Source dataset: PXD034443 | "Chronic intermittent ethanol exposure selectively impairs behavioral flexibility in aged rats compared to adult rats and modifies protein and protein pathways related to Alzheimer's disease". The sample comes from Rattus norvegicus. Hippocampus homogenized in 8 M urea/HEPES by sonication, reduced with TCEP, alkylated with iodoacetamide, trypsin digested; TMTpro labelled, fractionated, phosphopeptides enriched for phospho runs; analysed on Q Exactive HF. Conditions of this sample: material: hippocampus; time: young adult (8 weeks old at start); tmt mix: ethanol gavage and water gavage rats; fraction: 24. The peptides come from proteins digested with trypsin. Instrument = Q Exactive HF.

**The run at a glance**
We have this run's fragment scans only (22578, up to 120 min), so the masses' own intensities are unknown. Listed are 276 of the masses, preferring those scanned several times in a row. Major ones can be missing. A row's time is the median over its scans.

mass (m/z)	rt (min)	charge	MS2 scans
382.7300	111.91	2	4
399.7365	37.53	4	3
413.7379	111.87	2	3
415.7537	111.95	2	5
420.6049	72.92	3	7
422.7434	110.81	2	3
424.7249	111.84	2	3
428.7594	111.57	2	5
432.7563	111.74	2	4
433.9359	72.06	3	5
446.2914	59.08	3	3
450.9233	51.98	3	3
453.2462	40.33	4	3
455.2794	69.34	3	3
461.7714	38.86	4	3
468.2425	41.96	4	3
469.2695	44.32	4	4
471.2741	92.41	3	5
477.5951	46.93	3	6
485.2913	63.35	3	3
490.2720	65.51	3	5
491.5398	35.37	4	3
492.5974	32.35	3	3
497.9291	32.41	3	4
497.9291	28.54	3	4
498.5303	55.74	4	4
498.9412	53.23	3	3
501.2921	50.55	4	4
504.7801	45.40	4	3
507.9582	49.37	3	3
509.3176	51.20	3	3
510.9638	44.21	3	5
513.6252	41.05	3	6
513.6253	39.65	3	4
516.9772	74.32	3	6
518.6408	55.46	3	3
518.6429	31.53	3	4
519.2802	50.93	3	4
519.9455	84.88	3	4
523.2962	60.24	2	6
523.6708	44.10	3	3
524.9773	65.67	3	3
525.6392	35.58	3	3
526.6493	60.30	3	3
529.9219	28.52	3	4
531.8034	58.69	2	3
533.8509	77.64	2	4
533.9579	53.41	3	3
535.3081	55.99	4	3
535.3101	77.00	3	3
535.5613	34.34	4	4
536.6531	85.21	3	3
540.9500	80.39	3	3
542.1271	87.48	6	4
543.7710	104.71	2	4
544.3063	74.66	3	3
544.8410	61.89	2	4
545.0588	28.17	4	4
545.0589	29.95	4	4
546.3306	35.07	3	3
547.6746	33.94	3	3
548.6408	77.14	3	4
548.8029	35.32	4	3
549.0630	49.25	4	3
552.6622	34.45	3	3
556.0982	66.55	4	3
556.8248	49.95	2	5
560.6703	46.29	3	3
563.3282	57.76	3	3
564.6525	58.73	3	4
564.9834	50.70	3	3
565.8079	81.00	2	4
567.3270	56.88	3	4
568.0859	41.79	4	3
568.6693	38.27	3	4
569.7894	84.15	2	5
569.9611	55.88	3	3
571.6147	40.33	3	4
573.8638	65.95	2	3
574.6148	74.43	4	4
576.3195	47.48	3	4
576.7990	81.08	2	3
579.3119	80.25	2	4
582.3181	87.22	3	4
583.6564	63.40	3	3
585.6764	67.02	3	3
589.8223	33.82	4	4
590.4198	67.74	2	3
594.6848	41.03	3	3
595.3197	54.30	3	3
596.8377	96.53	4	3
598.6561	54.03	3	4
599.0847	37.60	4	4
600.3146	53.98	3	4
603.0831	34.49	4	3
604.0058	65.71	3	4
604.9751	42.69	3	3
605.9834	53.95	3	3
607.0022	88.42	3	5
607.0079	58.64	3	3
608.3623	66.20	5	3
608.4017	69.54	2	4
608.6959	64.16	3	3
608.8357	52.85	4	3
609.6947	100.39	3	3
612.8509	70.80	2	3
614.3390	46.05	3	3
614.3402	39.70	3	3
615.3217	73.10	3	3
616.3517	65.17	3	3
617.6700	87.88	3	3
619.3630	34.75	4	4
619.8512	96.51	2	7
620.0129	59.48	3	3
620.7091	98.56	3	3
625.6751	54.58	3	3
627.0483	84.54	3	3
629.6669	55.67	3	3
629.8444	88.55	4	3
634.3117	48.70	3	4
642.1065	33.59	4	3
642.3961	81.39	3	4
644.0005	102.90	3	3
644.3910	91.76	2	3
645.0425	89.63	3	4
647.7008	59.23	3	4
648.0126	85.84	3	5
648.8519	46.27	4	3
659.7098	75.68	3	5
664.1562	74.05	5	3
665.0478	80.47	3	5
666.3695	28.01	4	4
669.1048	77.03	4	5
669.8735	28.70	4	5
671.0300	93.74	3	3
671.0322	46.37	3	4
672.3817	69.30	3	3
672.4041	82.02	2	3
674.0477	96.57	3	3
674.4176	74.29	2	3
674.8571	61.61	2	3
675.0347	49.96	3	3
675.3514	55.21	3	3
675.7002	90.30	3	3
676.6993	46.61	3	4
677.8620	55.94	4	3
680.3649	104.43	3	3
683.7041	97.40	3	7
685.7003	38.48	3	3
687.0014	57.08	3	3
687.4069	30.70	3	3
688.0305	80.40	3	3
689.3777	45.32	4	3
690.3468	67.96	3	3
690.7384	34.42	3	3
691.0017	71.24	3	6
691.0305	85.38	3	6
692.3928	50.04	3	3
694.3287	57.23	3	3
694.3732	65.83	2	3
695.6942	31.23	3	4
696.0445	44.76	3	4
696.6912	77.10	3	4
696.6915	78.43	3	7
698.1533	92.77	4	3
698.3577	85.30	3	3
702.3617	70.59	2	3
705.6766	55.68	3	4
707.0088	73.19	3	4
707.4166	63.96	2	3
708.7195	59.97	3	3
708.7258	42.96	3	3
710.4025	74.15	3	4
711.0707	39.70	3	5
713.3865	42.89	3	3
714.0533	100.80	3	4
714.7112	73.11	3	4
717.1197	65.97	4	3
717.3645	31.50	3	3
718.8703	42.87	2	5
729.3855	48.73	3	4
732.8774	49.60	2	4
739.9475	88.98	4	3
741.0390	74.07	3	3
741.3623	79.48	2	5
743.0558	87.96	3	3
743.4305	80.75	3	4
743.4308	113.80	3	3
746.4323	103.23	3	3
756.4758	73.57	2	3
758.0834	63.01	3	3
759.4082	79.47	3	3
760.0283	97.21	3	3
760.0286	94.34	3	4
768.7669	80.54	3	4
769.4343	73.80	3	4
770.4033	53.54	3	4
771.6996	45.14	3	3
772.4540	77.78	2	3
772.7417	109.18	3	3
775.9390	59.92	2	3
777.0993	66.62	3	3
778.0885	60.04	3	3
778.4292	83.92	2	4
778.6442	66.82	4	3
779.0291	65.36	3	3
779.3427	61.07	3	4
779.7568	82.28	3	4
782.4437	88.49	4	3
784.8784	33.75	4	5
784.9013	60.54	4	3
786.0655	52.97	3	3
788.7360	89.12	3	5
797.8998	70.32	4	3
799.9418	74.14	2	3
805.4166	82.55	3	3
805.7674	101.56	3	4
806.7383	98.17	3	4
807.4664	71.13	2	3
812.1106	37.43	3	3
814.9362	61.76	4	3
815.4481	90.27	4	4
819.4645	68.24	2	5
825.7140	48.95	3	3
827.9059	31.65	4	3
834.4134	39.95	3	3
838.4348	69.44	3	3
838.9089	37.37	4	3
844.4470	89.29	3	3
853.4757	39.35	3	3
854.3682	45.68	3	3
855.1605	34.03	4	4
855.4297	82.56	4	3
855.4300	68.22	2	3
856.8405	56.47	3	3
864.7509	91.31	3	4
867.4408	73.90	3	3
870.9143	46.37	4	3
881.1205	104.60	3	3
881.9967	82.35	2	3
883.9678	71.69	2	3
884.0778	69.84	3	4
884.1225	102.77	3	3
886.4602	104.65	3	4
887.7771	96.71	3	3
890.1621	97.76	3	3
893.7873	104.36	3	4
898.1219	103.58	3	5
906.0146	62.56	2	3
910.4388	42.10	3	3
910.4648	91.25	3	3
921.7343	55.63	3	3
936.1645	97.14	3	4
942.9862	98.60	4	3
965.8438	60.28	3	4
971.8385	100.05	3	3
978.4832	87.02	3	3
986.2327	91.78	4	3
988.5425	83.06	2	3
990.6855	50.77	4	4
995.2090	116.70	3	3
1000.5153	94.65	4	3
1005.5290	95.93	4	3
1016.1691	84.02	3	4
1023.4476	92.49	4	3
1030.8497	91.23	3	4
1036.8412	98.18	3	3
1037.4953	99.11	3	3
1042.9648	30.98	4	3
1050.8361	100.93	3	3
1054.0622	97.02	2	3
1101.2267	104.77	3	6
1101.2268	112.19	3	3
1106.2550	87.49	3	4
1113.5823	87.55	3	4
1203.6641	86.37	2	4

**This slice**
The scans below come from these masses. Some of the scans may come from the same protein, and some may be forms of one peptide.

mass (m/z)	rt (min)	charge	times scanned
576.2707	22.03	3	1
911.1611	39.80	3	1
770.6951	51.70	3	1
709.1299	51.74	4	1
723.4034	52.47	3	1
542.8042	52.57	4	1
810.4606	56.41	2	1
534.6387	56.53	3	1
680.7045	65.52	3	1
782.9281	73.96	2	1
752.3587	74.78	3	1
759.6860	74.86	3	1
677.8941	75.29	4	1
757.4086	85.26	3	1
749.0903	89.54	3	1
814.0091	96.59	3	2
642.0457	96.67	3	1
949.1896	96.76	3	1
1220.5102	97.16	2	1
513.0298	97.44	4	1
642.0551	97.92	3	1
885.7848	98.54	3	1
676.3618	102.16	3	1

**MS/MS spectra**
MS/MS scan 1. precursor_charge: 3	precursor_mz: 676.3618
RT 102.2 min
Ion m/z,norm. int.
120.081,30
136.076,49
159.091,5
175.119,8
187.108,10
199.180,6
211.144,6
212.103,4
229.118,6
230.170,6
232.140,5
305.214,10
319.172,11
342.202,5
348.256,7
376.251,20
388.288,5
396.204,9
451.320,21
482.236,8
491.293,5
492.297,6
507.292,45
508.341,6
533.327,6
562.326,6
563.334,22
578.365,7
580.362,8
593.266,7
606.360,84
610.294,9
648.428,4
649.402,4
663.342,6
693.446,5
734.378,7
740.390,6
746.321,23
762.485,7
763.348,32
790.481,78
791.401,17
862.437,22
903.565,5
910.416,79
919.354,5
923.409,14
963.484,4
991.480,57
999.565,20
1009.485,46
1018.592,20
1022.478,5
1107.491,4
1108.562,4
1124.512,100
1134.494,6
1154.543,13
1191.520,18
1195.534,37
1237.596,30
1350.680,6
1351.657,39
Ions assigned: 120.081: Imm-F; 136.076: Imm-Y; 175.119: y1+; 229.118: internal ID; 232.140: y2+; 305.214: intact tag; 319.172: y3+; 342.202: internal LID; 348.256: a1+; 376.251: b1+; 482.236: y4+; 507.292: b2+; 578.365: a3+; 593.266: y5-NH3+; 606.360: b3+; 610.294: y5+; 746.321: y6-NH3+; 762.485: a5+; 763.348: y6+; 790.481: b5+; 903.565: b6+; 910.416: y7+; 991.480: y8-H2O+; 1009.485: y8+; 1018.592: b7+; 1107.491: y9-NH3+; 1124.512: y9+; 1237.596: y10+; 1350.680: y11+
Proposed peptides: {"(tmtpro)-AMVALIDVFH(ox)QYSGR": "leaning"}

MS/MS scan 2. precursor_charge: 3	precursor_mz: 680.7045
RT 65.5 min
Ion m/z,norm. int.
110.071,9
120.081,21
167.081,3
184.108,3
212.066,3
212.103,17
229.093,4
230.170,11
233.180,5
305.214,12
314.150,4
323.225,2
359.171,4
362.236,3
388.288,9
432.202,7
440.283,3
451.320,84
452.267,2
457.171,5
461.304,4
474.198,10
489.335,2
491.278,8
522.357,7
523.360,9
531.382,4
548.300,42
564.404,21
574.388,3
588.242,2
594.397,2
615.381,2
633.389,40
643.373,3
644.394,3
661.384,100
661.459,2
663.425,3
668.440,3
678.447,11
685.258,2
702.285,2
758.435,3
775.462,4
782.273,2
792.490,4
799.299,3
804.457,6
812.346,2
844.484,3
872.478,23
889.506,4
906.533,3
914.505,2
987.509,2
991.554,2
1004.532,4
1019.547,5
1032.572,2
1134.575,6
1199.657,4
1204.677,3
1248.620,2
Ions assigned: 120.081: Imm-F; 184.108: internal PN-CO; 212.103: internal PN; 229.093: internal NN; 305.214: intact tag; 359.171: internal PNF; 362.236: b1+; 451.320: y1+; 474.198: internal PNFD; 491.278: b2+; 548.300: b3+; 564.404: y2+; 588.242: internal PNFDN; 633.389: a4+; 643.373: b4-H2O+; 661.384: b4+; 678.447: y3+; 702.285: internal PNFDNN; 758.435: b5+; 775.462: y4-NH3+; 792.490: y4+; 844.484: a6+; 872.478: b6+; 889.506: y5-NH3+; 906.533: y5+; 991.554: a7+; 1004.532: y6-NH3+; 1019.547: b7+; 1134.575: b8+; 1248.620: b9+
Proposed peptides: {"(tmtpro)-GEGLPNFDNNNIK(tmtpro)": "confident"}
Likely also present: (tmtpro)-ALWEVEVVQHDPC(cam)R, 3+, precursor 681.35. Ions: 432.202: y3+; 489.335: b2+; 804.457: b4+; 812.346: y6+; 1032.572: b6+

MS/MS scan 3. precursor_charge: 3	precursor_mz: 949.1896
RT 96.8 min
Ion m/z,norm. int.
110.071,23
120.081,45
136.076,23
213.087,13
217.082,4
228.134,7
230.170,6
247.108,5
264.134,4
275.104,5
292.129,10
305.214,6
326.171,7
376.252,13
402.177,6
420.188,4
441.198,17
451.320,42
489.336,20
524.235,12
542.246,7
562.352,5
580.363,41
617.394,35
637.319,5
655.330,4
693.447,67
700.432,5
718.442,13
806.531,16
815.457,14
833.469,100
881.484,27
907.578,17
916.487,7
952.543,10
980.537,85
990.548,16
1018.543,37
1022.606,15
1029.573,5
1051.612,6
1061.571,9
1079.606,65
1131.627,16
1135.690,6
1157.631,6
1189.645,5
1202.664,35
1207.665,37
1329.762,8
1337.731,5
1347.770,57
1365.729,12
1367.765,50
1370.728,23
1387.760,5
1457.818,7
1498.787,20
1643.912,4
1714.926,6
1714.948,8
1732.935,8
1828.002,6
Ions assigned: 120.081: Imm-F; 136.076: Imm-Y; 213.087: internal PD; 217.082: internal TD; 228.134: internal VQ; 264.134: internal QY-CO; 292.129: internal QY; 305.214: intact tag; 326.171: internal PDL; 376.252: b1+; 420.188: internal QYQ; 441.198: internal PDLN(deam); 451.320: y1+; 489.336: b2+; 542.246: internal PDLN(deam)T; 562.352: y2-H2O+; 580.363: y2+; 617.394: b3+; 655.330: internal PDLN(deam)TI; 693.447: y3+; 700.432: b4-H2O+; 718.442: b4+; 806.531: y4+; 815.457: b5-H2O+; 833.469: b5+; 907.578: y5+; 952.543: a6+; 980.537: b6+; 1022.606: y6+; 1051.612: a7+; 1079.606: b7+; 1135.690: y7+; 1189.645: b8-H2O+; 1207.665: b8+; 1329.762: y9-H2O+; 1347.770: y9+; 1370.728: b9+; 1457.818: y10-H2O+; 1498.787: b10+
Proposed peptides: {"(tmtpro)-AIQTDFVQYQPDLN(deam)TILEK(tmtpro)": "confident"}

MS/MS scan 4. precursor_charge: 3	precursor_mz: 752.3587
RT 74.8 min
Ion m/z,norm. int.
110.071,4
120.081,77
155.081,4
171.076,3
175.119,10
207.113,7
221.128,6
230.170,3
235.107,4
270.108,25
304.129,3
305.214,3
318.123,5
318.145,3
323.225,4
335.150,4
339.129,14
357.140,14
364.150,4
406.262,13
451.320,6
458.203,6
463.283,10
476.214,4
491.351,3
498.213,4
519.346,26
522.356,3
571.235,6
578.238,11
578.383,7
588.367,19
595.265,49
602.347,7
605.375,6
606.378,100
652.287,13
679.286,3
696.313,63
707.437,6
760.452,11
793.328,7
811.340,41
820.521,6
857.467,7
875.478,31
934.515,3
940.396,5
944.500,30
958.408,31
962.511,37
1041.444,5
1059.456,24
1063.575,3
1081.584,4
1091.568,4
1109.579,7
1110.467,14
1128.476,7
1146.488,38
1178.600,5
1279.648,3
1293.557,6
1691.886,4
Ions assigned: 120.081: Imm-F; 155.081: internal PG; 175.119: y1+; 207.113: internal SF-CO; 235.107: internal SF; 270.108: internal PGD; 305.214: intact tag; 318.123: y2-NH3+; 335.150: y2+; 357.140: internal SPGD; 364.150: internal TFD; 406.262: b1+; 491.351: a2+; 498.213: y3+; 519.346: b2+; 578.238: y4-NH3+; 578.383: a3+; 588.367: b3-H2O+; 595.265: y4+; 606.378: b3+; 679.286: y5-NH3+; 696.313: y5+; 760.452: b5+; 793.328: y6-H2O+; 811.340: y6+; 857.467: b6-H2O+; 875.478: b6+; 934.515: a7+; 940.396: y7-H2O+; 944.500: b7-H2O+; 958.408: y7+; 962.511: b7+; 1041.444: y8-H2O+; 1059.456: y8+; 1081.584: a8+; 1091.568: b8-H2O+; 1109.579: b8+; 1128.476: y9-H2O+; 1146.488: y9+; 1178.600: b9-H2O+; 1279.648: b10-H2O+; 1293.557: y10+
Proposed peptides: {"(tmtpro)-TLSPGDSFSTFDTPYC(cam)R": "confident"}

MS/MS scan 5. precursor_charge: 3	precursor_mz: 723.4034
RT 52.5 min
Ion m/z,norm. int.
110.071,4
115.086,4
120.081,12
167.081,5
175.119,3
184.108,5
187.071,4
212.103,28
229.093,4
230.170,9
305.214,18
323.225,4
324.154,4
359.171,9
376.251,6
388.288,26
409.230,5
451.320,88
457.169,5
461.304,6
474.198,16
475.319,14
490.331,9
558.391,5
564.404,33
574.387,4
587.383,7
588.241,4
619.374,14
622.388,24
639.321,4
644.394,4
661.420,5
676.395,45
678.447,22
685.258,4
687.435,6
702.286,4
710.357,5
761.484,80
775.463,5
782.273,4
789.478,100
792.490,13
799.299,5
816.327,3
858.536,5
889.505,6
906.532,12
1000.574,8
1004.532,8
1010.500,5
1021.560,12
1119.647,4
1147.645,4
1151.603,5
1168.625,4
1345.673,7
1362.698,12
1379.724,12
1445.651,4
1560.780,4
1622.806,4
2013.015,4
Against scan 2, the neutral mass is about 128.10 Da heavier. Recurring here: that scan's y1+, y2+, y3+, y4+ and y5+. Shifted by that mass: scan 2's b1+ to 490.331 (b2+ here), b2+ to 619.374 (b3+ here), b3+ to 676.395 (b4+ here), b4+ to 789.478 (b5+ here), b6+ to 1000.574 (b7+ here).
Ions assigned: 120.081: Imm-F; 184.108: internal PN-CO; 187.071: internal GE; 212.103: internal PN; 229.093: internal NN; 305.214: intact tag; 359.171: internal PNF; 451.320: y1+; 474.198: internal PNFD; 490.331: b2+; 564.404: y2+; 588.241: internal PNFDN; 619.374: b3+; 661.420: y3-NH3+; 676.395: b4+; 678.447: y3+; 702.286: internal PNFDNN; 761.484: a5+; 775.463: y4-NH3+; 789.478: b5+; 792.490: y4+; 889.505: y5-NH3+; 906.532: y5+; 1000.574: b7+; 1004.532: y6-NH3+; 1021.560: y6+; 1119.647: a8+; 1147.645: b8+; 1151.603: y7-NH3+; 1168.625: y7+; 1362.698: y9-NH3+; 1379.724: y9+
Proposed peptides: {"K(tmtpro)GEGLPNFDNNNIK(tmtpro)": "tentative", "(tmtpro)-KGEGLPNFDNNNIK(tmtpro)": "tentative"}
These differ only in where the modification sits.

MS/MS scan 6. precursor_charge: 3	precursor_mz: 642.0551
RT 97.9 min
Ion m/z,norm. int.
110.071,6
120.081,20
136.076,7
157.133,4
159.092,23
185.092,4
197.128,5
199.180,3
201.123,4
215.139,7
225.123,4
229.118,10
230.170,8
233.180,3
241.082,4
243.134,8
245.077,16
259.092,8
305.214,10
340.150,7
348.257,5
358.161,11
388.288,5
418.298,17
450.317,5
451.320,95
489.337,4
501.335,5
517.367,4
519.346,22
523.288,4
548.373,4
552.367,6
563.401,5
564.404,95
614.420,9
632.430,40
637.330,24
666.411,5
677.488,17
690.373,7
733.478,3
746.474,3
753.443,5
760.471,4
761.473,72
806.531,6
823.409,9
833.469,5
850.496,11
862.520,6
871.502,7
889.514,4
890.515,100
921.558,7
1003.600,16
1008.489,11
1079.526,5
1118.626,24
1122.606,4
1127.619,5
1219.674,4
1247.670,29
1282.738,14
Ions assigned: 197.128: internal TL-H2O; 201.123: internal LD-CO; 215.139: internal TL; 225.123: internal LE-H2O; 229.118: internal LD; 241.082: internal EE-H2O; 243.134: internal LE; 245.077: internal DE; 259.092: internal EE; 305.214: intact tag; 340.150: internal ELD-H2O; 358.161: internal ELD; 418.298: b1+; 451.320: y1+; 501.335: b2-H2O+; 519.346: b2+; 564.404: y2+; 614.420: b3-H2O+; 632.430: b3+; 677.488: y3+; 733.478: a4+; 761.473: b4+; 806.531: y4+; 862.520: a5+; 890.515: b5+; 921.558: y5+; 1003.600: b6+; 1118.626: b7+; 1219.674: a8+; 1247.670: b8+
Proposed peptides: {"(tmtpro)-LTLEELDEIIK(tmtpro)": "confident"}

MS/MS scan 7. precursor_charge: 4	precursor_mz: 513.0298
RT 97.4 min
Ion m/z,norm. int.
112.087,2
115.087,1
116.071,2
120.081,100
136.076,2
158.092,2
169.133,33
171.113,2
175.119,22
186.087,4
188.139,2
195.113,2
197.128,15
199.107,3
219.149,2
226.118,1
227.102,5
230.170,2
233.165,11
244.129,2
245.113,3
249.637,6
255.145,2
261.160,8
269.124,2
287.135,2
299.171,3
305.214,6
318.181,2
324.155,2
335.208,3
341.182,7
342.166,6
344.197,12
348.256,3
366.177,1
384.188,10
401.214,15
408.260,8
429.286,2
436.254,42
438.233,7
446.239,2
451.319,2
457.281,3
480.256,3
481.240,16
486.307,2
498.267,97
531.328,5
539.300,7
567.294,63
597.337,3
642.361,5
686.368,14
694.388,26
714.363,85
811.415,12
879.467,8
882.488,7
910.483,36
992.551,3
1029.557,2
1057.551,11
Ions assigned: 112.087: Imm-R-NH3; 120.081: Imm-F; 158.092: y1-NH3+; 169.133: internal PV-CO; 171.113: internal LG; 175.119: y1+; 186.087: internal GQ; 195.113: internal PP; 197.128: internal PV; 199.107: internal PE-CO; 226.118: internal QP; 227.102: internal PE; 233.165: internal FL-CO; 249.637: y4++; 261.160: internal FL; 287.135: y2-NH3+; 299.171: y5++; 305.214: intact tag; 318.181: internal FLG; 324.155: internal PPE; 344.197: internal FPV; 384.188: y3-NH3+; 401.214: y3+; 408.260: a1+; 436.254: b1+; 446.239: internal FLGQ; 457.281: internal PVFL; 480.256: y4-H2O+; 481.240: y4-NH3+; 498.267: y4+; 539.300: a2+; 567.294: b2+; 597.337: y5+; 642.361: internal PVFLGQ; 686.368: a3+; 694.388: y6+; 714.363: b3+; 811.415: b4+; 879.467: y8+; 882.488: a5+; 910.483: b5+; 992.551: y9+; 1029.557: a6+; 1057.551: b6+
Proposed peptides: {"(tmtpro)-MMFPVFLGQPVPPER": "confident"}

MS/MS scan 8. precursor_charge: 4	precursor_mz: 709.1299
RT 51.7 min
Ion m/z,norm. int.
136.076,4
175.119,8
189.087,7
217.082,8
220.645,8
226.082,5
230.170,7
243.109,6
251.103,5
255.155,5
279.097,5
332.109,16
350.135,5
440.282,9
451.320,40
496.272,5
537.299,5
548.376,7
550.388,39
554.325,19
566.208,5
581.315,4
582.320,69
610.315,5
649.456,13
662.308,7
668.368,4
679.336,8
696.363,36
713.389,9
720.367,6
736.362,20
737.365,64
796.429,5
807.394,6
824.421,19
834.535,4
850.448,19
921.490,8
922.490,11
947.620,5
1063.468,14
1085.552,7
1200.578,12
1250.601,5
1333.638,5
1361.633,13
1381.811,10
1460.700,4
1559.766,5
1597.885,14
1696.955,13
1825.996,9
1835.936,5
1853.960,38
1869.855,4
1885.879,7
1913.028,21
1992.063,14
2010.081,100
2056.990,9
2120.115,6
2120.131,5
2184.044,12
Ions assigned: 136.076: Imm-Y; 189.087: internal SE-CO; 217.082: internal SE; 243.109: internal NQ; 251.103: internal YD-CO; 279.097: internal YD; 451.320: y1+; 550.388: y2+; 554.325: a2+; 582.320: b2+; 649.456: y3+; 668.368: a3+; 679.336: b3-NH3+; 696.363: b3+; 713.389: y16+++; 796.429: a4+; 807.394: b4-NH3+; 824.421: b4+; 834.535: y5+; 947.620: y6+; 1381.811: y9+; 1597.885: y11+; 1696.955: y12+; 1825.996: y13+; 1869.855: b13-NH3+; 1913.028: y14+; 1992.063: y15-H2O+; 2010.081: y15+; 2056.990: b15+; 2120.131: y16-H2O+
Proposed peptides: {"(tmtpro)-NYNQPSEVTDRYDLGQVVK(tmtpro)": "confident"}

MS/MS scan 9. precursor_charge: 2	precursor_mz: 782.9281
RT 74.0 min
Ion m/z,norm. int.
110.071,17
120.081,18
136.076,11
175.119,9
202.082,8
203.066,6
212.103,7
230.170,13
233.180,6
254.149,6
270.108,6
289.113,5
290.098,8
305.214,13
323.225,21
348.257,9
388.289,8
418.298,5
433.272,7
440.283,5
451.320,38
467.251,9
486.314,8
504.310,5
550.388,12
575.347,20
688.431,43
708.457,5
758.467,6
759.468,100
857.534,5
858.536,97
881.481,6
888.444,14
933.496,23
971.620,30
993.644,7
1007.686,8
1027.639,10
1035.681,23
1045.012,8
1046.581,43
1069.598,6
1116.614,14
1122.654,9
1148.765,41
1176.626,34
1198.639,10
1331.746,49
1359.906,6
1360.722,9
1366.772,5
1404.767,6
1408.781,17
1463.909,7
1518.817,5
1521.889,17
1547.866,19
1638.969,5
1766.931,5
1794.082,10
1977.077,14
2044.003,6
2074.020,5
Ions assigned: 202.082: y2-H2O+; 203.066: y2-NH3+; 289.113: y3-H2O+; 290.098: y3-NH3+; 305.214: intact tag; 433.272: b1+; 504.310: b2+; 575.347: b3+; 688.431: b4+; 759.468: b5+; 858.536: b6+; 971.620: b7+
Proposed peptides: {"(tmtpro)-QAAIAVLGTESNS": "confident"}

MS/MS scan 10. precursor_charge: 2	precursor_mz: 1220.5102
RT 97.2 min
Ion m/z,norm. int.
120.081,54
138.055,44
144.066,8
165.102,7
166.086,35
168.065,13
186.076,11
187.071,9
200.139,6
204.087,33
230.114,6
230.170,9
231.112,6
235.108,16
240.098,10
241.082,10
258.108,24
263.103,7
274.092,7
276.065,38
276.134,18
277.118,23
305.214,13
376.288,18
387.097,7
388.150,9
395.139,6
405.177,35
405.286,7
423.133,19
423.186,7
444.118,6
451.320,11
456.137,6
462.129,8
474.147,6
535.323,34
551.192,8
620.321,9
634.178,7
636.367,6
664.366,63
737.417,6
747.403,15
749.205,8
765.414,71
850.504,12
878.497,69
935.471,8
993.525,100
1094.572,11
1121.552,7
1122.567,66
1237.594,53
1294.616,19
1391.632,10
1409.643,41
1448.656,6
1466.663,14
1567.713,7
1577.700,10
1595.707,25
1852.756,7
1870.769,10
Ions assigned: 120.081: Imm-F; 166.086: y1+; 187.071: internal GE; 230.114: internal QE-CO; 235.108: internal DF-CO; 240.098: internal QE-H2O; 258.108: internal QE; 263.103: internal DF; 276.065: internal C(cam)D; 276.134: internal FQ; 277.118: y2-H2O+; 305.214: intact tag; 376.288: a1+; 405.177: y3-H2O+; 423.133: internal C(cam)DF; 423.186: y3+; 462.129: internal DGEC(cam); 535.323: b2+; 551.192: internal C(cam)DFQ; 636.367: a3+; 664.366: b3+; 737.417: a4+; 747.403: b4-H2O+; 765.414: b4+; 850.504: a5+; 878.497: b5+; 993.525: b6+; 1094.572: a7+; 1122.567: b7+; 1237.594: b8+; 1294.616: b9+; 1391.632: b10-H2O+; 1409.643: b10+; 1448.656: b11-H2O+; 1466.663: b11+; 1567.713: a12+; 1577.700: b12-H2O+; 1595.707: b12+; 1852.756: b14-H2O+; 1870.769: b14+
Proposed peptides: {"(tmtpro)-VMETLDEDGDGEC(cam)DFQEF": "confident"}

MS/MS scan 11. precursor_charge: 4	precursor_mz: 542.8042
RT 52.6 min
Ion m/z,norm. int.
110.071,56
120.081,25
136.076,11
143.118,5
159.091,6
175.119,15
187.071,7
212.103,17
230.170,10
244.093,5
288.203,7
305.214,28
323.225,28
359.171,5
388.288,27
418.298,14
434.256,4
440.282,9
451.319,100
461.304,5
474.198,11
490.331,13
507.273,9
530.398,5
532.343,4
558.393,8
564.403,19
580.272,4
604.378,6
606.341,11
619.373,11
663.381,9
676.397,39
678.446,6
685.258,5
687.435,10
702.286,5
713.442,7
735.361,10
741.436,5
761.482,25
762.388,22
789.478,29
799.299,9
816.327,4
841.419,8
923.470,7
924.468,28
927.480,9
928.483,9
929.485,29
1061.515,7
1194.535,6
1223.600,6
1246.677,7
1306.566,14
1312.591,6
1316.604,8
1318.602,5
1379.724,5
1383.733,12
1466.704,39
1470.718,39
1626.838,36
Against scan 2, this peptide measures about 128.10 Da heavier. The peaks in common include that scan's y1+, y2+ and y3+. Moved by the same mass: that scan's b1+ to 490.331 (b2+ here), b2+ to 619.373 (b3+ here), b3+ to 676.397 (b4+ here), b4+ to 789.478 (b5+ here).
Ions assigned: 120.081: Imm-F; 244.093: internal GEG; 305.214: intact tag; 359.171: internal PNF; 451.319: y1+; 474.198: internal PNFD; 490.331: b2+; 564.403: y2+; 619.373: b3+; 676.397: b4+; 678.446: y3+; 702.286: internal PNFDNN; 761.482: a5+; 789.478: b5+; 1379.724: y9+
Proposed peptides: {"K(tmtpro)GEGLPNFDNNNIK(tmtpro)": "fairly confident"}

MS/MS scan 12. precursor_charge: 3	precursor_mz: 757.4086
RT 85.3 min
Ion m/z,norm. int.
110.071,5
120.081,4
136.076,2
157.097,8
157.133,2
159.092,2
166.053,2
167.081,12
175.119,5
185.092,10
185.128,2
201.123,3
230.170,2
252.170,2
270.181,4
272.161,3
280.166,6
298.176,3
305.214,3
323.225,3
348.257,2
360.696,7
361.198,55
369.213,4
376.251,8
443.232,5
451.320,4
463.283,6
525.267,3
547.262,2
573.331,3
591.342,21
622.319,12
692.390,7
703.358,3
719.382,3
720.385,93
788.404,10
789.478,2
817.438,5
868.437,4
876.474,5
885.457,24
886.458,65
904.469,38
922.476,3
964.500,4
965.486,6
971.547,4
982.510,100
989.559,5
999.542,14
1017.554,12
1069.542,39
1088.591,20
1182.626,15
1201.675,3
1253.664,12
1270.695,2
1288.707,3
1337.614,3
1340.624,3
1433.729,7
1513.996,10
Ions assigned: 157.097: internal PS-CO; 157.133: internal IA-CO; 159.092: Imm-W; 167.081: internal PS-H2O; 175.119: y1+; 185.092: internal PS; 185.128: internal IA; 201.123: internal SI; 272.161: internal SIA; 280.166: internal PSI-H2O; 298.176: internal PSI; 305.214: intact tag; 348.257: a1+; 361.198: y2+; 369.213: internal PSIA; 376.251: b1+; 443.232: y8++; 463.283: b2+; 525.267: internal PAGLAD; 547.262: y4+; 573.331: b3-H2O+; 591.342: b3+; 692.390: a4+; 703.358: b4-NH3+; 720.385: b4+; 788.404: y7+; 817.438: b5+; 868.437: y8-NH3+; 876.474: a6+; 885.457: y8+; 886.458: b6-H2O+; 904.469: b6+; 964.500: y9-H2O+; 965.486: y9-NH3+; 982.510: y9+; 989.559: a7+; 999.542: b7-H2O+; 1017.554: b7+; 1069.542: y10+; 1088.591: b8+; 1182.626: y11+; 1201.675: b9+; 1253.664: y12+; 1270.695: b10-H2O+; 1288.707: b10+
Proposed peptides: {"(tmtpro)-ASQEPSIALSPPAGLADWR": "confident"}

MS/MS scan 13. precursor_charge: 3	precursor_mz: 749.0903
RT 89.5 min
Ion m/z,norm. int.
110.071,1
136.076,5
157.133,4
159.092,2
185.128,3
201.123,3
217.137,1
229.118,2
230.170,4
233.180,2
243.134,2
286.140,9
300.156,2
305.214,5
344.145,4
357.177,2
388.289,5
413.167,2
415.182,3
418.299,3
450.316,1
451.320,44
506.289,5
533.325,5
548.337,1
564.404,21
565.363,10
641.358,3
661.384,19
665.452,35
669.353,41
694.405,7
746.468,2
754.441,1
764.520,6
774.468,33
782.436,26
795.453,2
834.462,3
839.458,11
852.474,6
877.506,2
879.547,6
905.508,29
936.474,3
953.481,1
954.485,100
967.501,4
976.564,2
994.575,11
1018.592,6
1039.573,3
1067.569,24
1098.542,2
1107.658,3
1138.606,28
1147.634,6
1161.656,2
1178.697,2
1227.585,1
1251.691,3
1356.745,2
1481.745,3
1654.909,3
Ions assigned: 136.076: Imm-Y; 157.133: internal IA-CO; 185.128: internal IA; 201.123: internal VT; 229.118: internal DI; 286.140: internal LGD; 300.156: internal DIA; 305.214: intact tag; 344.145: internal IDD; 357.177: internal GDIA; 415.182: internal AIDD; 451.320: y1+; 506.289: b3+; 564.404: y2+; 641.358: a4+; 665.452: y3+; 669.353: b4+; 754.441: a5+; 764.520: y4+; 782.436: b5+; 839.458: b6+; 879.547: y5+; 936.474: b7-H2O+; 954.485: b7+; 976.564: y6-H2O+; 994.575: y6+; 1039.573: a8+; 1067.569: b8+; 1107.658: y7+; 1138.606: b9+; 1178.697: y8+; 1251.691: b10+; 1481.745: b12+
Proposed peptides: {"(tmtpro)-GSGYLGDIAIDDVTLK(tmtpro)": "confident"}
Likely also present: (tmtpro)-IDQLMIEMDGTENK(tmtpro), 3+, precursor 749.06. Ions: 533.325: b2+; 565.363: y2+; 661.384: b3+; 694.405: y3+; 774.468: b4+; 795.453: y4+; 852.474: y5+; 905.508: b5+; 967.501: y6+; 1018.592: b6+; 1098.542: y7+; 1147.634: b7+; 1227.585: y8+

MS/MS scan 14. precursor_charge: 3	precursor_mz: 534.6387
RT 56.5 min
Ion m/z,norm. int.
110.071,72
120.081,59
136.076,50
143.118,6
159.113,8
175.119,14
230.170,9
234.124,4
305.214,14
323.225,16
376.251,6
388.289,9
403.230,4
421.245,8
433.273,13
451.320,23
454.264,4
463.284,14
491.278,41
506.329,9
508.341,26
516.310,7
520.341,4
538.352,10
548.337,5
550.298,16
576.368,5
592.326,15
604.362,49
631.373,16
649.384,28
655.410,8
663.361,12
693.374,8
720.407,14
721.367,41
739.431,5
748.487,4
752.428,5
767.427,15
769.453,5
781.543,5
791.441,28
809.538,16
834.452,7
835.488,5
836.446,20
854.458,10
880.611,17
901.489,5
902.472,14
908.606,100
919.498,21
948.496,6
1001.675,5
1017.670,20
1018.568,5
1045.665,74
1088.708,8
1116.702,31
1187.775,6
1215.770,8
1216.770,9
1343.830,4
Ions assigned: 136.076: Imm-Y; 305.214: intact tag; 376.251: b1+; 451.320: y1+; 463.284: a2+; 491.278: b2+; 520.341: y2-H2O+; 538.352: y2+; 576.368: a3+; 604.362: b3+; 631.373: y3-H2O+; 649.384: y3+; 739.431: a4+; 767.427: b4+; 835.488: y5+; 836.446: b5-H2O+; 854.458: b5+
Proposed peptides: {"(tmtpro)-ADLYSVE(-h2o)SK(tmtpro)": "leaning", "(tmtpro)-ADLYSVES(-h2o)K(tmtpro)": "doubtful"}
These differ only in where the modification sits.

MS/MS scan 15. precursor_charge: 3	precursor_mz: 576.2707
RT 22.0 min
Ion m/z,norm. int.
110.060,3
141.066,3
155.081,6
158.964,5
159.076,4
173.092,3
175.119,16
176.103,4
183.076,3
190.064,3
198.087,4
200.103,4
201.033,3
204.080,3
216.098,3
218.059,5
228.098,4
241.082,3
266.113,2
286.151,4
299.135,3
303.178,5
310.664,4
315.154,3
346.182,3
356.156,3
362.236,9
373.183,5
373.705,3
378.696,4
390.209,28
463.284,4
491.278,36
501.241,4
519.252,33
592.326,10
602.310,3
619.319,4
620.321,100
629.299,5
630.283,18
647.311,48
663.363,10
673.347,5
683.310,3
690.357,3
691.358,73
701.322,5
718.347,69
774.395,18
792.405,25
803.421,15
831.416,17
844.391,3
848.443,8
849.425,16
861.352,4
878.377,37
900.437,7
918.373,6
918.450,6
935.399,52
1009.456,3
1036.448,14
Ions assigned: 141.066: internal TG-H2O; 155.081: internal AT-H2O; 159.076: internal TG; 173.092: internal AT; 175.119: y1+; 190.064: internal GC(cam)-CO; 198.087: internal SQ-H2O; 200.103: internal AQ; 216.098: internal SQ; 218.059: internal GC(cam); 286.151: y2-NH3+; 303.178: y2+; 315.154: y5-H2O++; 362.236: b1+; 373.183: y3-NH3+; 390.209: y3+; 463.284: a2+; 491.278: b2+; 501.241: y4-H2O+; 519.252: y4+; 592.326: a3+; 602.310: b3-H2O+; 620.321: b3+; 629.299: y5-H2O+; 630.283: y5-NH3+; 647.311: y5+; 663.363: a4+; 673.347: b4-H2O+; 691.358: b4+; 701.322: y6-NH3+; 718.347: y6+; 774.395: b5-H2O+; 792.405: b5+; 831.416: b6-H2O+; 849.425: b6+; 861.352: y7-NH3+; 878.377: y7+; 918.373: y8-NH3+; 935.399: y8+; 1009.456: b7+; 1036.448: y9+
Proposed peptides: {"(tmtpro)-GEEATGC(cam)AQESQR": "confident"}

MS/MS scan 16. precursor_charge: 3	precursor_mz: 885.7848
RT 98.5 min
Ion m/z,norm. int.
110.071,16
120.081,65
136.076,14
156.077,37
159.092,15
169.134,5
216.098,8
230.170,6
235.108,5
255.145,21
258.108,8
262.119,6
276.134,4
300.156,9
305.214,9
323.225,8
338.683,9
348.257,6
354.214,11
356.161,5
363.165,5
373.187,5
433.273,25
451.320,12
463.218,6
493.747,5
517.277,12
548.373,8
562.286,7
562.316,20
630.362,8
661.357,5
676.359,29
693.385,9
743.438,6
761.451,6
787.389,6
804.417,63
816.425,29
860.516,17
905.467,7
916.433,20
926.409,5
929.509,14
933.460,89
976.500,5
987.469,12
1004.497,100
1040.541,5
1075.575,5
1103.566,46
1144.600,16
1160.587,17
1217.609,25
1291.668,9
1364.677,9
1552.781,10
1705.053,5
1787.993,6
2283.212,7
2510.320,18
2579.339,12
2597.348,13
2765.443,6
Ions assigned: 110.071: Imm-H; 120.081: Imm-F; 136.076: Imm-Y; 156.077: y1+; 216.098: internal SQ; 235.108: internal FS; 255.145: y2+; 258.108: internal QE; 262.119: internal GGF; 300.156: internal EAV; 305.214: intact tag; 354.214: y3+; 363.165: internal FSQ; 433.273: b1+; 463.218: internal GELY; 517.277: y4+; 562.316: b2+; 630.362: y5+; 676.359: b3+; 787.389: b4-NH3+; 804.417: b4+; 816.425: y7+; 905.467: a5+; 916.433: b5-NH3+; 929.509: y8+; 933.460: b5+; 976.500: a6+; 987.469: b6-NH3+; 1004.497: b6+; 1040.541: y9-NH3+; 1075.575: a7+; 1103.566: b7+; 1144.600: y10+; 1160.587: b8+; 1217.609: b9+; 1291.668: y11+; 1364.677: b10+; 1552.781: y14+
Proposed peptides: {"(tmtpro)-QENQEAVGGFFSQIGELYVVH": "confident"}

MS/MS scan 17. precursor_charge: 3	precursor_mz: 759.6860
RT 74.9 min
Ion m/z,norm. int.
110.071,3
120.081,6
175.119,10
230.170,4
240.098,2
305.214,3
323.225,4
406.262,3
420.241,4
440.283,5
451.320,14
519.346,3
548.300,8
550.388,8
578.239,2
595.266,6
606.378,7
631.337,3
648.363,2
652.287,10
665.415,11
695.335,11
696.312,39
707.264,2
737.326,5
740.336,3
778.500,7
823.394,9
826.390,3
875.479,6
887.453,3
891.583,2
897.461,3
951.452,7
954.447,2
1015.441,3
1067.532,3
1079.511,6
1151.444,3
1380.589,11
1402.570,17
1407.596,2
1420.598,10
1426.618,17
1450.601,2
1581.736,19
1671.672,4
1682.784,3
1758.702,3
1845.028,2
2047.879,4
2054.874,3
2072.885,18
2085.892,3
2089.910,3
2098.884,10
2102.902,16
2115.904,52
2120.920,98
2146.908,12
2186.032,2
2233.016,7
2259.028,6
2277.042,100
Ions assigned: 120.081: Imm-F; 175.119: y1+; 305.214: intact tag; 406.262: b1+; 519.346: b2+; 578.239: y4-NH3+; 595.266: y4+; 606.378: b3+; 696.312: y5+; 897.461: b6+; 1380.589: y11+; 1581.736: b12+; 1671.672: y14+; 1682.784: b13+; 1758.702: y15+; 2277.042: precursor+
Proposed peptides: {"(tmtpro)-TLSPGDSFSTFDTPYC(cam)R plus a sodium ion in place of a proton (+21.982 Da), site not determined": "tentative"}

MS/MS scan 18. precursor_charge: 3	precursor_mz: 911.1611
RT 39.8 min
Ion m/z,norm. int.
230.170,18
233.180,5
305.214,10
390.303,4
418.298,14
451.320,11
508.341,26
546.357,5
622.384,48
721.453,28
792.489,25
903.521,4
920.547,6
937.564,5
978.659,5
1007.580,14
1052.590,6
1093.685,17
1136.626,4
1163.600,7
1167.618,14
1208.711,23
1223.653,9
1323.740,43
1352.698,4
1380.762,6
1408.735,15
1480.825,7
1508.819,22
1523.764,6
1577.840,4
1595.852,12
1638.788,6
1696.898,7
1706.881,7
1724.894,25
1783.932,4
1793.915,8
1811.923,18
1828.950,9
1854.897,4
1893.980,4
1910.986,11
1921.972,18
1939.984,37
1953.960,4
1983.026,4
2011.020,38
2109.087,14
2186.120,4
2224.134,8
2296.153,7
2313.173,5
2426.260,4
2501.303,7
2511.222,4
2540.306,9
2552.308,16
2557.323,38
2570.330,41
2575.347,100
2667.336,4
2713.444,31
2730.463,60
Ions assigned: 305.214: intact tag; 390.303: a1+; 418.298: b1+; 451.320: y1+; 508.341: y2+; 546.357: b2+; 622.384: y3+; 721.453: y4+; 792.489: y5+; 903.521: y6-NH3+; 920.547: y6+; 978.659: b3+; 1007.580: y7+; 1093.685: b4+; 1136.626: y8+; 1208.711: b5+; 1223.653: y9+; 1323.740: b6+; 1380.762: b7+; 1408.735: y11+; 1480.825: a8+; 1508.819: b8+; 1523.764: y12+; 1577.840: b9-H2O+; 1595.852: b9+; 1638.788: y13+; 1696.898: a10+; 1706.881: b10-H2O+; 1724.894: b10+; 1783.932: a11+; 1793.915: b11-H2O+; 1811.923: b11+; 1921.972: b12-H2O+; 1939.984: b12+; 1983.026: a13+; 2011.020: b13+; 2186.120: y15+; 2224.134: b15+; 2296.153: y16-H2O+
Proposed peptides: {"(tmtpro)-IQK(tmtpro)DDDGQSESQAVNGK(tmtpro)": "confident"}

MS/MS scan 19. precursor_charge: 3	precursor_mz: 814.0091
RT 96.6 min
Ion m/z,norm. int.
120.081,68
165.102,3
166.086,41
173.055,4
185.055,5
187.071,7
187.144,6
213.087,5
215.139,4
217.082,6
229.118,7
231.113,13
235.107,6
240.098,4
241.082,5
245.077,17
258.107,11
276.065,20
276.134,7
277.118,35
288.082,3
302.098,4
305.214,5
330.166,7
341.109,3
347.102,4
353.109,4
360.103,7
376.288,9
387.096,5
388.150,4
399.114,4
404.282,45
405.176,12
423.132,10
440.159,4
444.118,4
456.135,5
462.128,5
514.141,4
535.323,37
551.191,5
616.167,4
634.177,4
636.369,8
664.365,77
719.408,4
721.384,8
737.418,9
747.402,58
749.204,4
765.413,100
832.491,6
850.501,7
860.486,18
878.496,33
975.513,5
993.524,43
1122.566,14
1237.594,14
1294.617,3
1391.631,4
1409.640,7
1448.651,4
Same neutral mass as scan 10, at another charge. Recurring here: scan 10's b4+, b5+, b6+, b7+, b8+, b9+, b10+ and y1+.
Ions assigned: 120.081: Imm-F; 166.086: y1+; 173.055: internal DG; 187.071: internal GE; 187.144: internal TL-CO; 215.139: internal TL; 217.082: internal DE-CO; 229.118: internal LD; 240.098: internal QE-H2O; 245.077: internal DE; 258.107: internal QE; 276.065: internal C(cam)D; 276.134: internal FQ; 277.118: y2-H2O+; 288.082: internal DGD; 302.098: internal EDG; 305.214: intact tag; 330.166: internal TLD; 347.102: internal GEC(cam); 360.103: internal DED; 376.288: a1+; 404.282: b1+; 405.176: y3-H2O+; 423.132: internal C(cam)DF; 462.128: internal DGEC(cam); 535.323: b2+; 551.191: internal C(cam)DFQ; 636.369: a3+; 664.365: b3+; 737.418: a4+; 747.402: b4-H2O+; 765.413: b4+; 850.501: a5+; 860.486: b5-H2O+; 878.496: b5+; 975.513: b6-H2O+; 993.524: b6+; 1122.566: b7+; 1237.594: b8+; 1294.617: b9+; 1391.631: b10-H2O+; 1409.640: b10+; 1448.651: b11-H2O+
Proposed peptides: {"(tmtpro)-VMETLDEDGDGEC(cam)DFQEF": "confident"}

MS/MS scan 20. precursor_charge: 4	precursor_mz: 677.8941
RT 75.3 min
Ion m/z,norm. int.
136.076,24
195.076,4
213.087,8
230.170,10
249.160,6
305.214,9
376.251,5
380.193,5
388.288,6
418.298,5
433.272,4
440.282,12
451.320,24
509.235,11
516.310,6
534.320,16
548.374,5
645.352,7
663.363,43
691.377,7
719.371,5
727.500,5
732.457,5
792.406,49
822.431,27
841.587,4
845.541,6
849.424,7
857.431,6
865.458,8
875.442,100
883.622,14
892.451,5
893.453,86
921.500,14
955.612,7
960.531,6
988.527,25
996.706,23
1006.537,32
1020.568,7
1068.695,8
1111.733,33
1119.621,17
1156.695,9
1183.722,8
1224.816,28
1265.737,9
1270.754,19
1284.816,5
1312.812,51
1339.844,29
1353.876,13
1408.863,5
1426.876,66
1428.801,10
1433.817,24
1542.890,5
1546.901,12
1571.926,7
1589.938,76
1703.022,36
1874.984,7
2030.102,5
Ions assigned: 136.076: Imm-Y; 305.214: intact tag; 376.251: b1+; 433.272: b2+; 451.320: y1+; 516.310: b3-H2O+; 534.320: b3+; 645.352: b4-H2O+; 663.363: b4+; 792.406: b5+; 865.458: a6+; 875.442: b6-H2O+; 883.622: y2+; 893.453: b6+; 988.527: b7-H2O+; 996.706: y3+; 1006.537: b7+; 1111.733: y4+; 1119.621: b8+; 1224.816: y5+; 1339.844: y6+; 1408.863: y7-H2O+; 1426.876: y7+; 1571.926: y8-H2O+; 1589.938: y8+; 1703.022: y9+
Proposed peptides: {"(tmtpro)-AGTEETILYSDIDLK(tmtpro)K(tmtpro)": "confident"}

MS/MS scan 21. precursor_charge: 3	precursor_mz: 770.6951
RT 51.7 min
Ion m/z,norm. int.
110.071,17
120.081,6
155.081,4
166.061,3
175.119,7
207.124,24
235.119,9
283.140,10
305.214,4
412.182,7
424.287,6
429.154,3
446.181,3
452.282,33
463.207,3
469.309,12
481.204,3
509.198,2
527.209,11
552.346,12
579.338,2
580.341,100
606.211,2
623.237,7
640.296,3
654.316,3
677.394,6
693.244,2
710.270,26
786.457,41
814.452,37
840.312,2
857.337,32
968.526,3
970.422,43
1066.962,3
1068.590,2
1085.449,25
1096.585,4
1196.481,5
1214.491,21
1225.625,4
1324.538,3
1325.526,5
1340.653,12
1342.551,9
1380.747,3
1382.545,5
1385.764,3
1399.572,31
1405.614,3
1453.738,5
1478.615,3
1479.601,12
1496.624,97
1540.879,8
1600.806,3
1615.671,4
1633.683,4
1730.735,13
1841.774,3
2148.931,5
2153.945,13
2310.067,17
Ions assigned: 110.071: Imm-H; 120.081: Imm-F; 155.081: internal PG; 175.119: y1+; 207.124: internal PH-CO; 235.119: internal PH; 283.140: internal PGQ; 305.214: intact tag; 412.182: internal PGQE; 424.287: a1+; 446.181: y3-NH3+; 452.282: b1+; 463.207: y3+; 527.209: internal PGQED; 552.346: a2+; 580.341: b2+; 606.211: y4-NH3+; 623.237: y4+; 640.296: internal PGQEDL; 677.394: b3+; 693.244: y5-NH3+; 710.270: y5+; 786.457: a4+; 814.452: b4+; 840.312: y6-NH3+; 857.337: y6+; 968.526: b6+; 970.422: y7+; 1068.590: a7+; 1085.449: y8+; 1096.585: b7+; 1196.481: y9-H2O+; 1214.491: y9+; 1225.625: b8+; 1324.538: y10-H2O+; 1325.526: y10-NH3+; 1340.653: b9+; 1342.551: y10+; 1382.545: y11-NH3+; 1399.572: y11+; 1453.738: b10+; 1478.615: y12-H2O+; 1479.601: y12-NH3+; 1496.624: y12+; 1600.806: b11+; 1615.671: y13-H2O+; 1633.683: y13+; 1730.735: y14+; 1841.774: y15-NH3+; 2310.067: precursor+
Proposed peptides: {"(tmtpro)-FQPHPGQEDLFSC(cam)C(cam)QR": "confident"}

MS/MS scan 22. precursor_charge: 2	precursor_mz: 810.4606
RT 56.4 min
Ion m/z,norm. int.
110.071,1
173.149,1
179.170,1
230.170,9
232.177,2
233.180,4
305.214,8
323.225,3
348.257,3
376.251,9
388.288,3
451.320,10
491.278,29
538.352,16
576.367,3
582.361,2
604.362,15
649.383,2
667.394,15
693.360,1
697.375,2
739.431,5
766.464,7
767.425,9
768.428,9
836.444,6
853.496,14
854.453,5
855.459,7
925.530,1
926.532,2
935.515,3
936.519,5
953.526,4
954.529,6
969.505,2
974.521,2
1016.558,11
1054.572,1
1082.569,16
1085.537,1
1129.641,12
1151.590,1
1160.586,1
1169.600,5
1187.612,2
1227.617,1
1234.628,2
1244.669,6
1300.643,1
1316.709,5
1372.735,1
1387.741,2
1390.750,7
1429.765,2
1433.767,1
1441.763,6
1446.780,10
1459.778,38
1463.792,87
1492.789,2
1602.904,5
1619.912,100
Ions assigned: 305.214: intact tag; 348.257: a1+; 376.251: b1+; 451.320: y1+; 491.278: b2+; 538.352: y2+; 576.367: a3+; 604.362: b3+; 649.383: y3-H2O+; 667.394: y3+; 739.431: a4+; 766.464: y4+; 767.425: b4+; 836.444: b5-H2O+; 853.496: y5+; 854.453: b5+; 925.530: a6+; 935.515: b6-H2O+; 953.526: b6+; 1016.558: y6+; 1054.572: a7+; 1082.569: b7+; 1129.641: y7+; 1151.590: b8-H2O+; 1169.600: b8+; 1244.669: y8+; 1619.912: precursor+
Proposed peptides: {"(tmtpro)-ADLYSVESK(tmtpro)": "confident"}

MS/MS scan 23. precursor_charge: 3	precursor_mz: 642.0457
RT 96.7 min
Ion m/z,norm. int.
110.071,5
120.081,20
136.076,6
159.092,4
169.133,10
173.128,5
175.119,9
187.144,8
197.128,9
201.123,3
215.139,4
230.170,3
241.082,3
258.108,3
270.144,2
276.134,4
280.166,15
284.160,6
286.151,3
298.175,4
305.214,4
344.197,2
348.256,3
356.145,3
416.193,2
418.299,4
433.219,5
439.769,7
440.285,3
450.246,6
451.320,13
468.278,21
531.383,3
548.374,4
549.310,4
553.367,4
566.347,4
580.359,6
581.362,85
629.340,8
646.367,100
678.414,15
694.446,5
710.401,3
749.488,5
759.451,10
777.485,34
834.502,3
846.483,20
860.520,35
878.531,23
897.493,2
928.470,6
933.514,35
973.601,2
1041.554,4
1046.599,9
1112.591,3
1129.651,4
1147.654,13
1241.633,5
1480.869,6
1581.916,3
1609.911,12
Ions assigned: 120.081: Imm-F; 136.076: Imm-Y; 169.133: internal PV-CO; 173.128: internal VT-CO; 175.119: y1+; 187.144: internal TL-CO; 197.128: internal PV; 201.123: internal VT; 215.139: internal TL; 276.134: internal FQ; 280.166: internal PVT-H2O; 286.151: y2-NH3+; 298.175: internal PVT; 305.214: intact tag; 344.197: internal PVF; 433.219: y3-NH3+; 440.285: a1+; 450.246: y3+; 468.278: b1+; 549.310: y4+; 553.367: a2+; 581.362: b2+; 629.340: y5-NH3+; 646.367: y5+; 678.414: b3+; 749.488: a4+; 759.451: y6+; 777.485: b4+; 846.483: y7+; 860.520: b5-H2O+; 878.531: b5+; 933.514: y8+; 973.601: b6-H2O+; 1046.599: y9+; 1147.654: y10+
Proposed peptides: {"(tmtpro)-YLPVTLSSIPVFQR": "confident"}

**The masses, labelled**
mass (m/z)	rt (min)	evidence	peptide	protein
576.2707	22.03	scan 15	(tmtpro)-GEEATGC(cam)AQESQR	Camkv
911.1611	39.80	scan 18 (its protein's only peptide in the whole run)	(tmtpro)-IQK(tmtpro)DDDGQSESQAVNGK(tmtpro)	Chga (rests on one peptide)
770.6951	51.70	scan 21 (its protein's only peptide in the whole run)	(tmtpro)-FQPHPGQEDLFSC(cam)C(cam)QR	Mfsd4a (rests on one peptide)
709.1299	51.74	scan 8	(tmtpro)-NYNQPSEVTDRYDLGQVVK(tmtpro)	Camkv
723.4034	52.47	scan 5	K(tmtpro)GEGLPNFDNNNIK(tmtpro) (site uncertain)	Dnajb11
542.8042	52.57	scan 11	K(tmtpro)GEGLPNFDNNNIK(tmtpro)	Dnajb11
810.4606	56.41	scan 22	(tmtpro)-ADLYSVESK(tmtpro)	Nit2
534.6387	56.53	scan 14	(tmtpro)-ADLYSVE(-h2o)SK(tmtpro) (site uncertain)	Nit2
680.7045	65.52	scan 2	(tmtpro)-GEGLPNFDNNNIK(tmtpro)	Dnajb11
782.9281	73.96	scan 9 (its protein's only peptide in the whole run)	(tmtpro)-QAAIAVLGTESNS	Ppox (rests on one peptide)
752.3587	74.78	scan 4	(tmtpro)-TLSPGDSFSTFDTPYC(cam)R	Nit2
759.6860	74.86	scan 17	(tmtpro)-TLSPGDSFSTFDTPYC(cam)R and a sodium ion in place of a proton (+21.982 Da), position not fixed by the fragments (only a guess)	Nit2, if the peptide is right
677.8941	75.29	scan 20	(tmtpro)-AGTEETILYSDIDLK(tmtpro)K(tmtpro)	Nit2
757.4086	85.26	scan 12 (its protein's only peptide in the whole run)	(tmtpro)-ASQEPSIALSPPAGLADWR	Nudt19 (rests on one peptide)
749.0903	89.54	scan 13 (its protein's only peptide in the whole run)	(tmtpro)-GSGYLGDIAIDDVTLK(tmtpro)	Mdga1 (rests on one peptide)
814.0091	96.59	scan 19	(tmtpro)-VMETLDEDGDGEC(cam)DFQEF	S100b
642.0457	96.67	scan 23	(tmtpro)-YLPVTLSSIPVFQR	Ganab
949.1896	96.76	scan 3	(tmtpro)-AIQTDFVQYQPDLN(deam)TILEK(tmtpro)	Snph
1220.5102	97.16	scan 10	(tmtpro)-VMETLDEDGDGEC(cam)DFQEF	S100b
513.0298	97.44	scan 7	(tmtpro)-MMFPVFLGQPVPPER	Gstt3
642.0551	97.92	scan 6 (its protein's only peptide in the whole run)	(tmtpro)-LTLEELDEIIK(tmtpro)	Lama4 (rests on one peptide)
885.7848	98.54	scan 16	(tmtpro)-QENQEAVGGFFSQIGELYVVH	Nipsnap1
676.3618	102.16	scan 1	(tmtpro)-AMVALIDVFH(ox)QYSGR (uncertain)	S100b, if the peptide is right

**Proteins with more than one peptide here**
- Scans 2, 5 and 11: 2 peptides of DnaJ homolog subfamily B member 11 (Dnajb11, Q6TUG0). These scans cover residues 302-315 of its 358 residues.
- Scans 4, 14, 20 and 22: 3 peptides of Omega-amidase NIT2 (Nit2, Q497B0). These scans cover residues 131-147, 235-250 and 266-274 of its 276 residues. Scan 17 may belong here too.
- Scans 8 and 15: 2 peptides of CaM kinase-like vesicle-associated protein (Camkv, Q63092). These scans cover residues 13-31 and 488-500 of its 504 residues.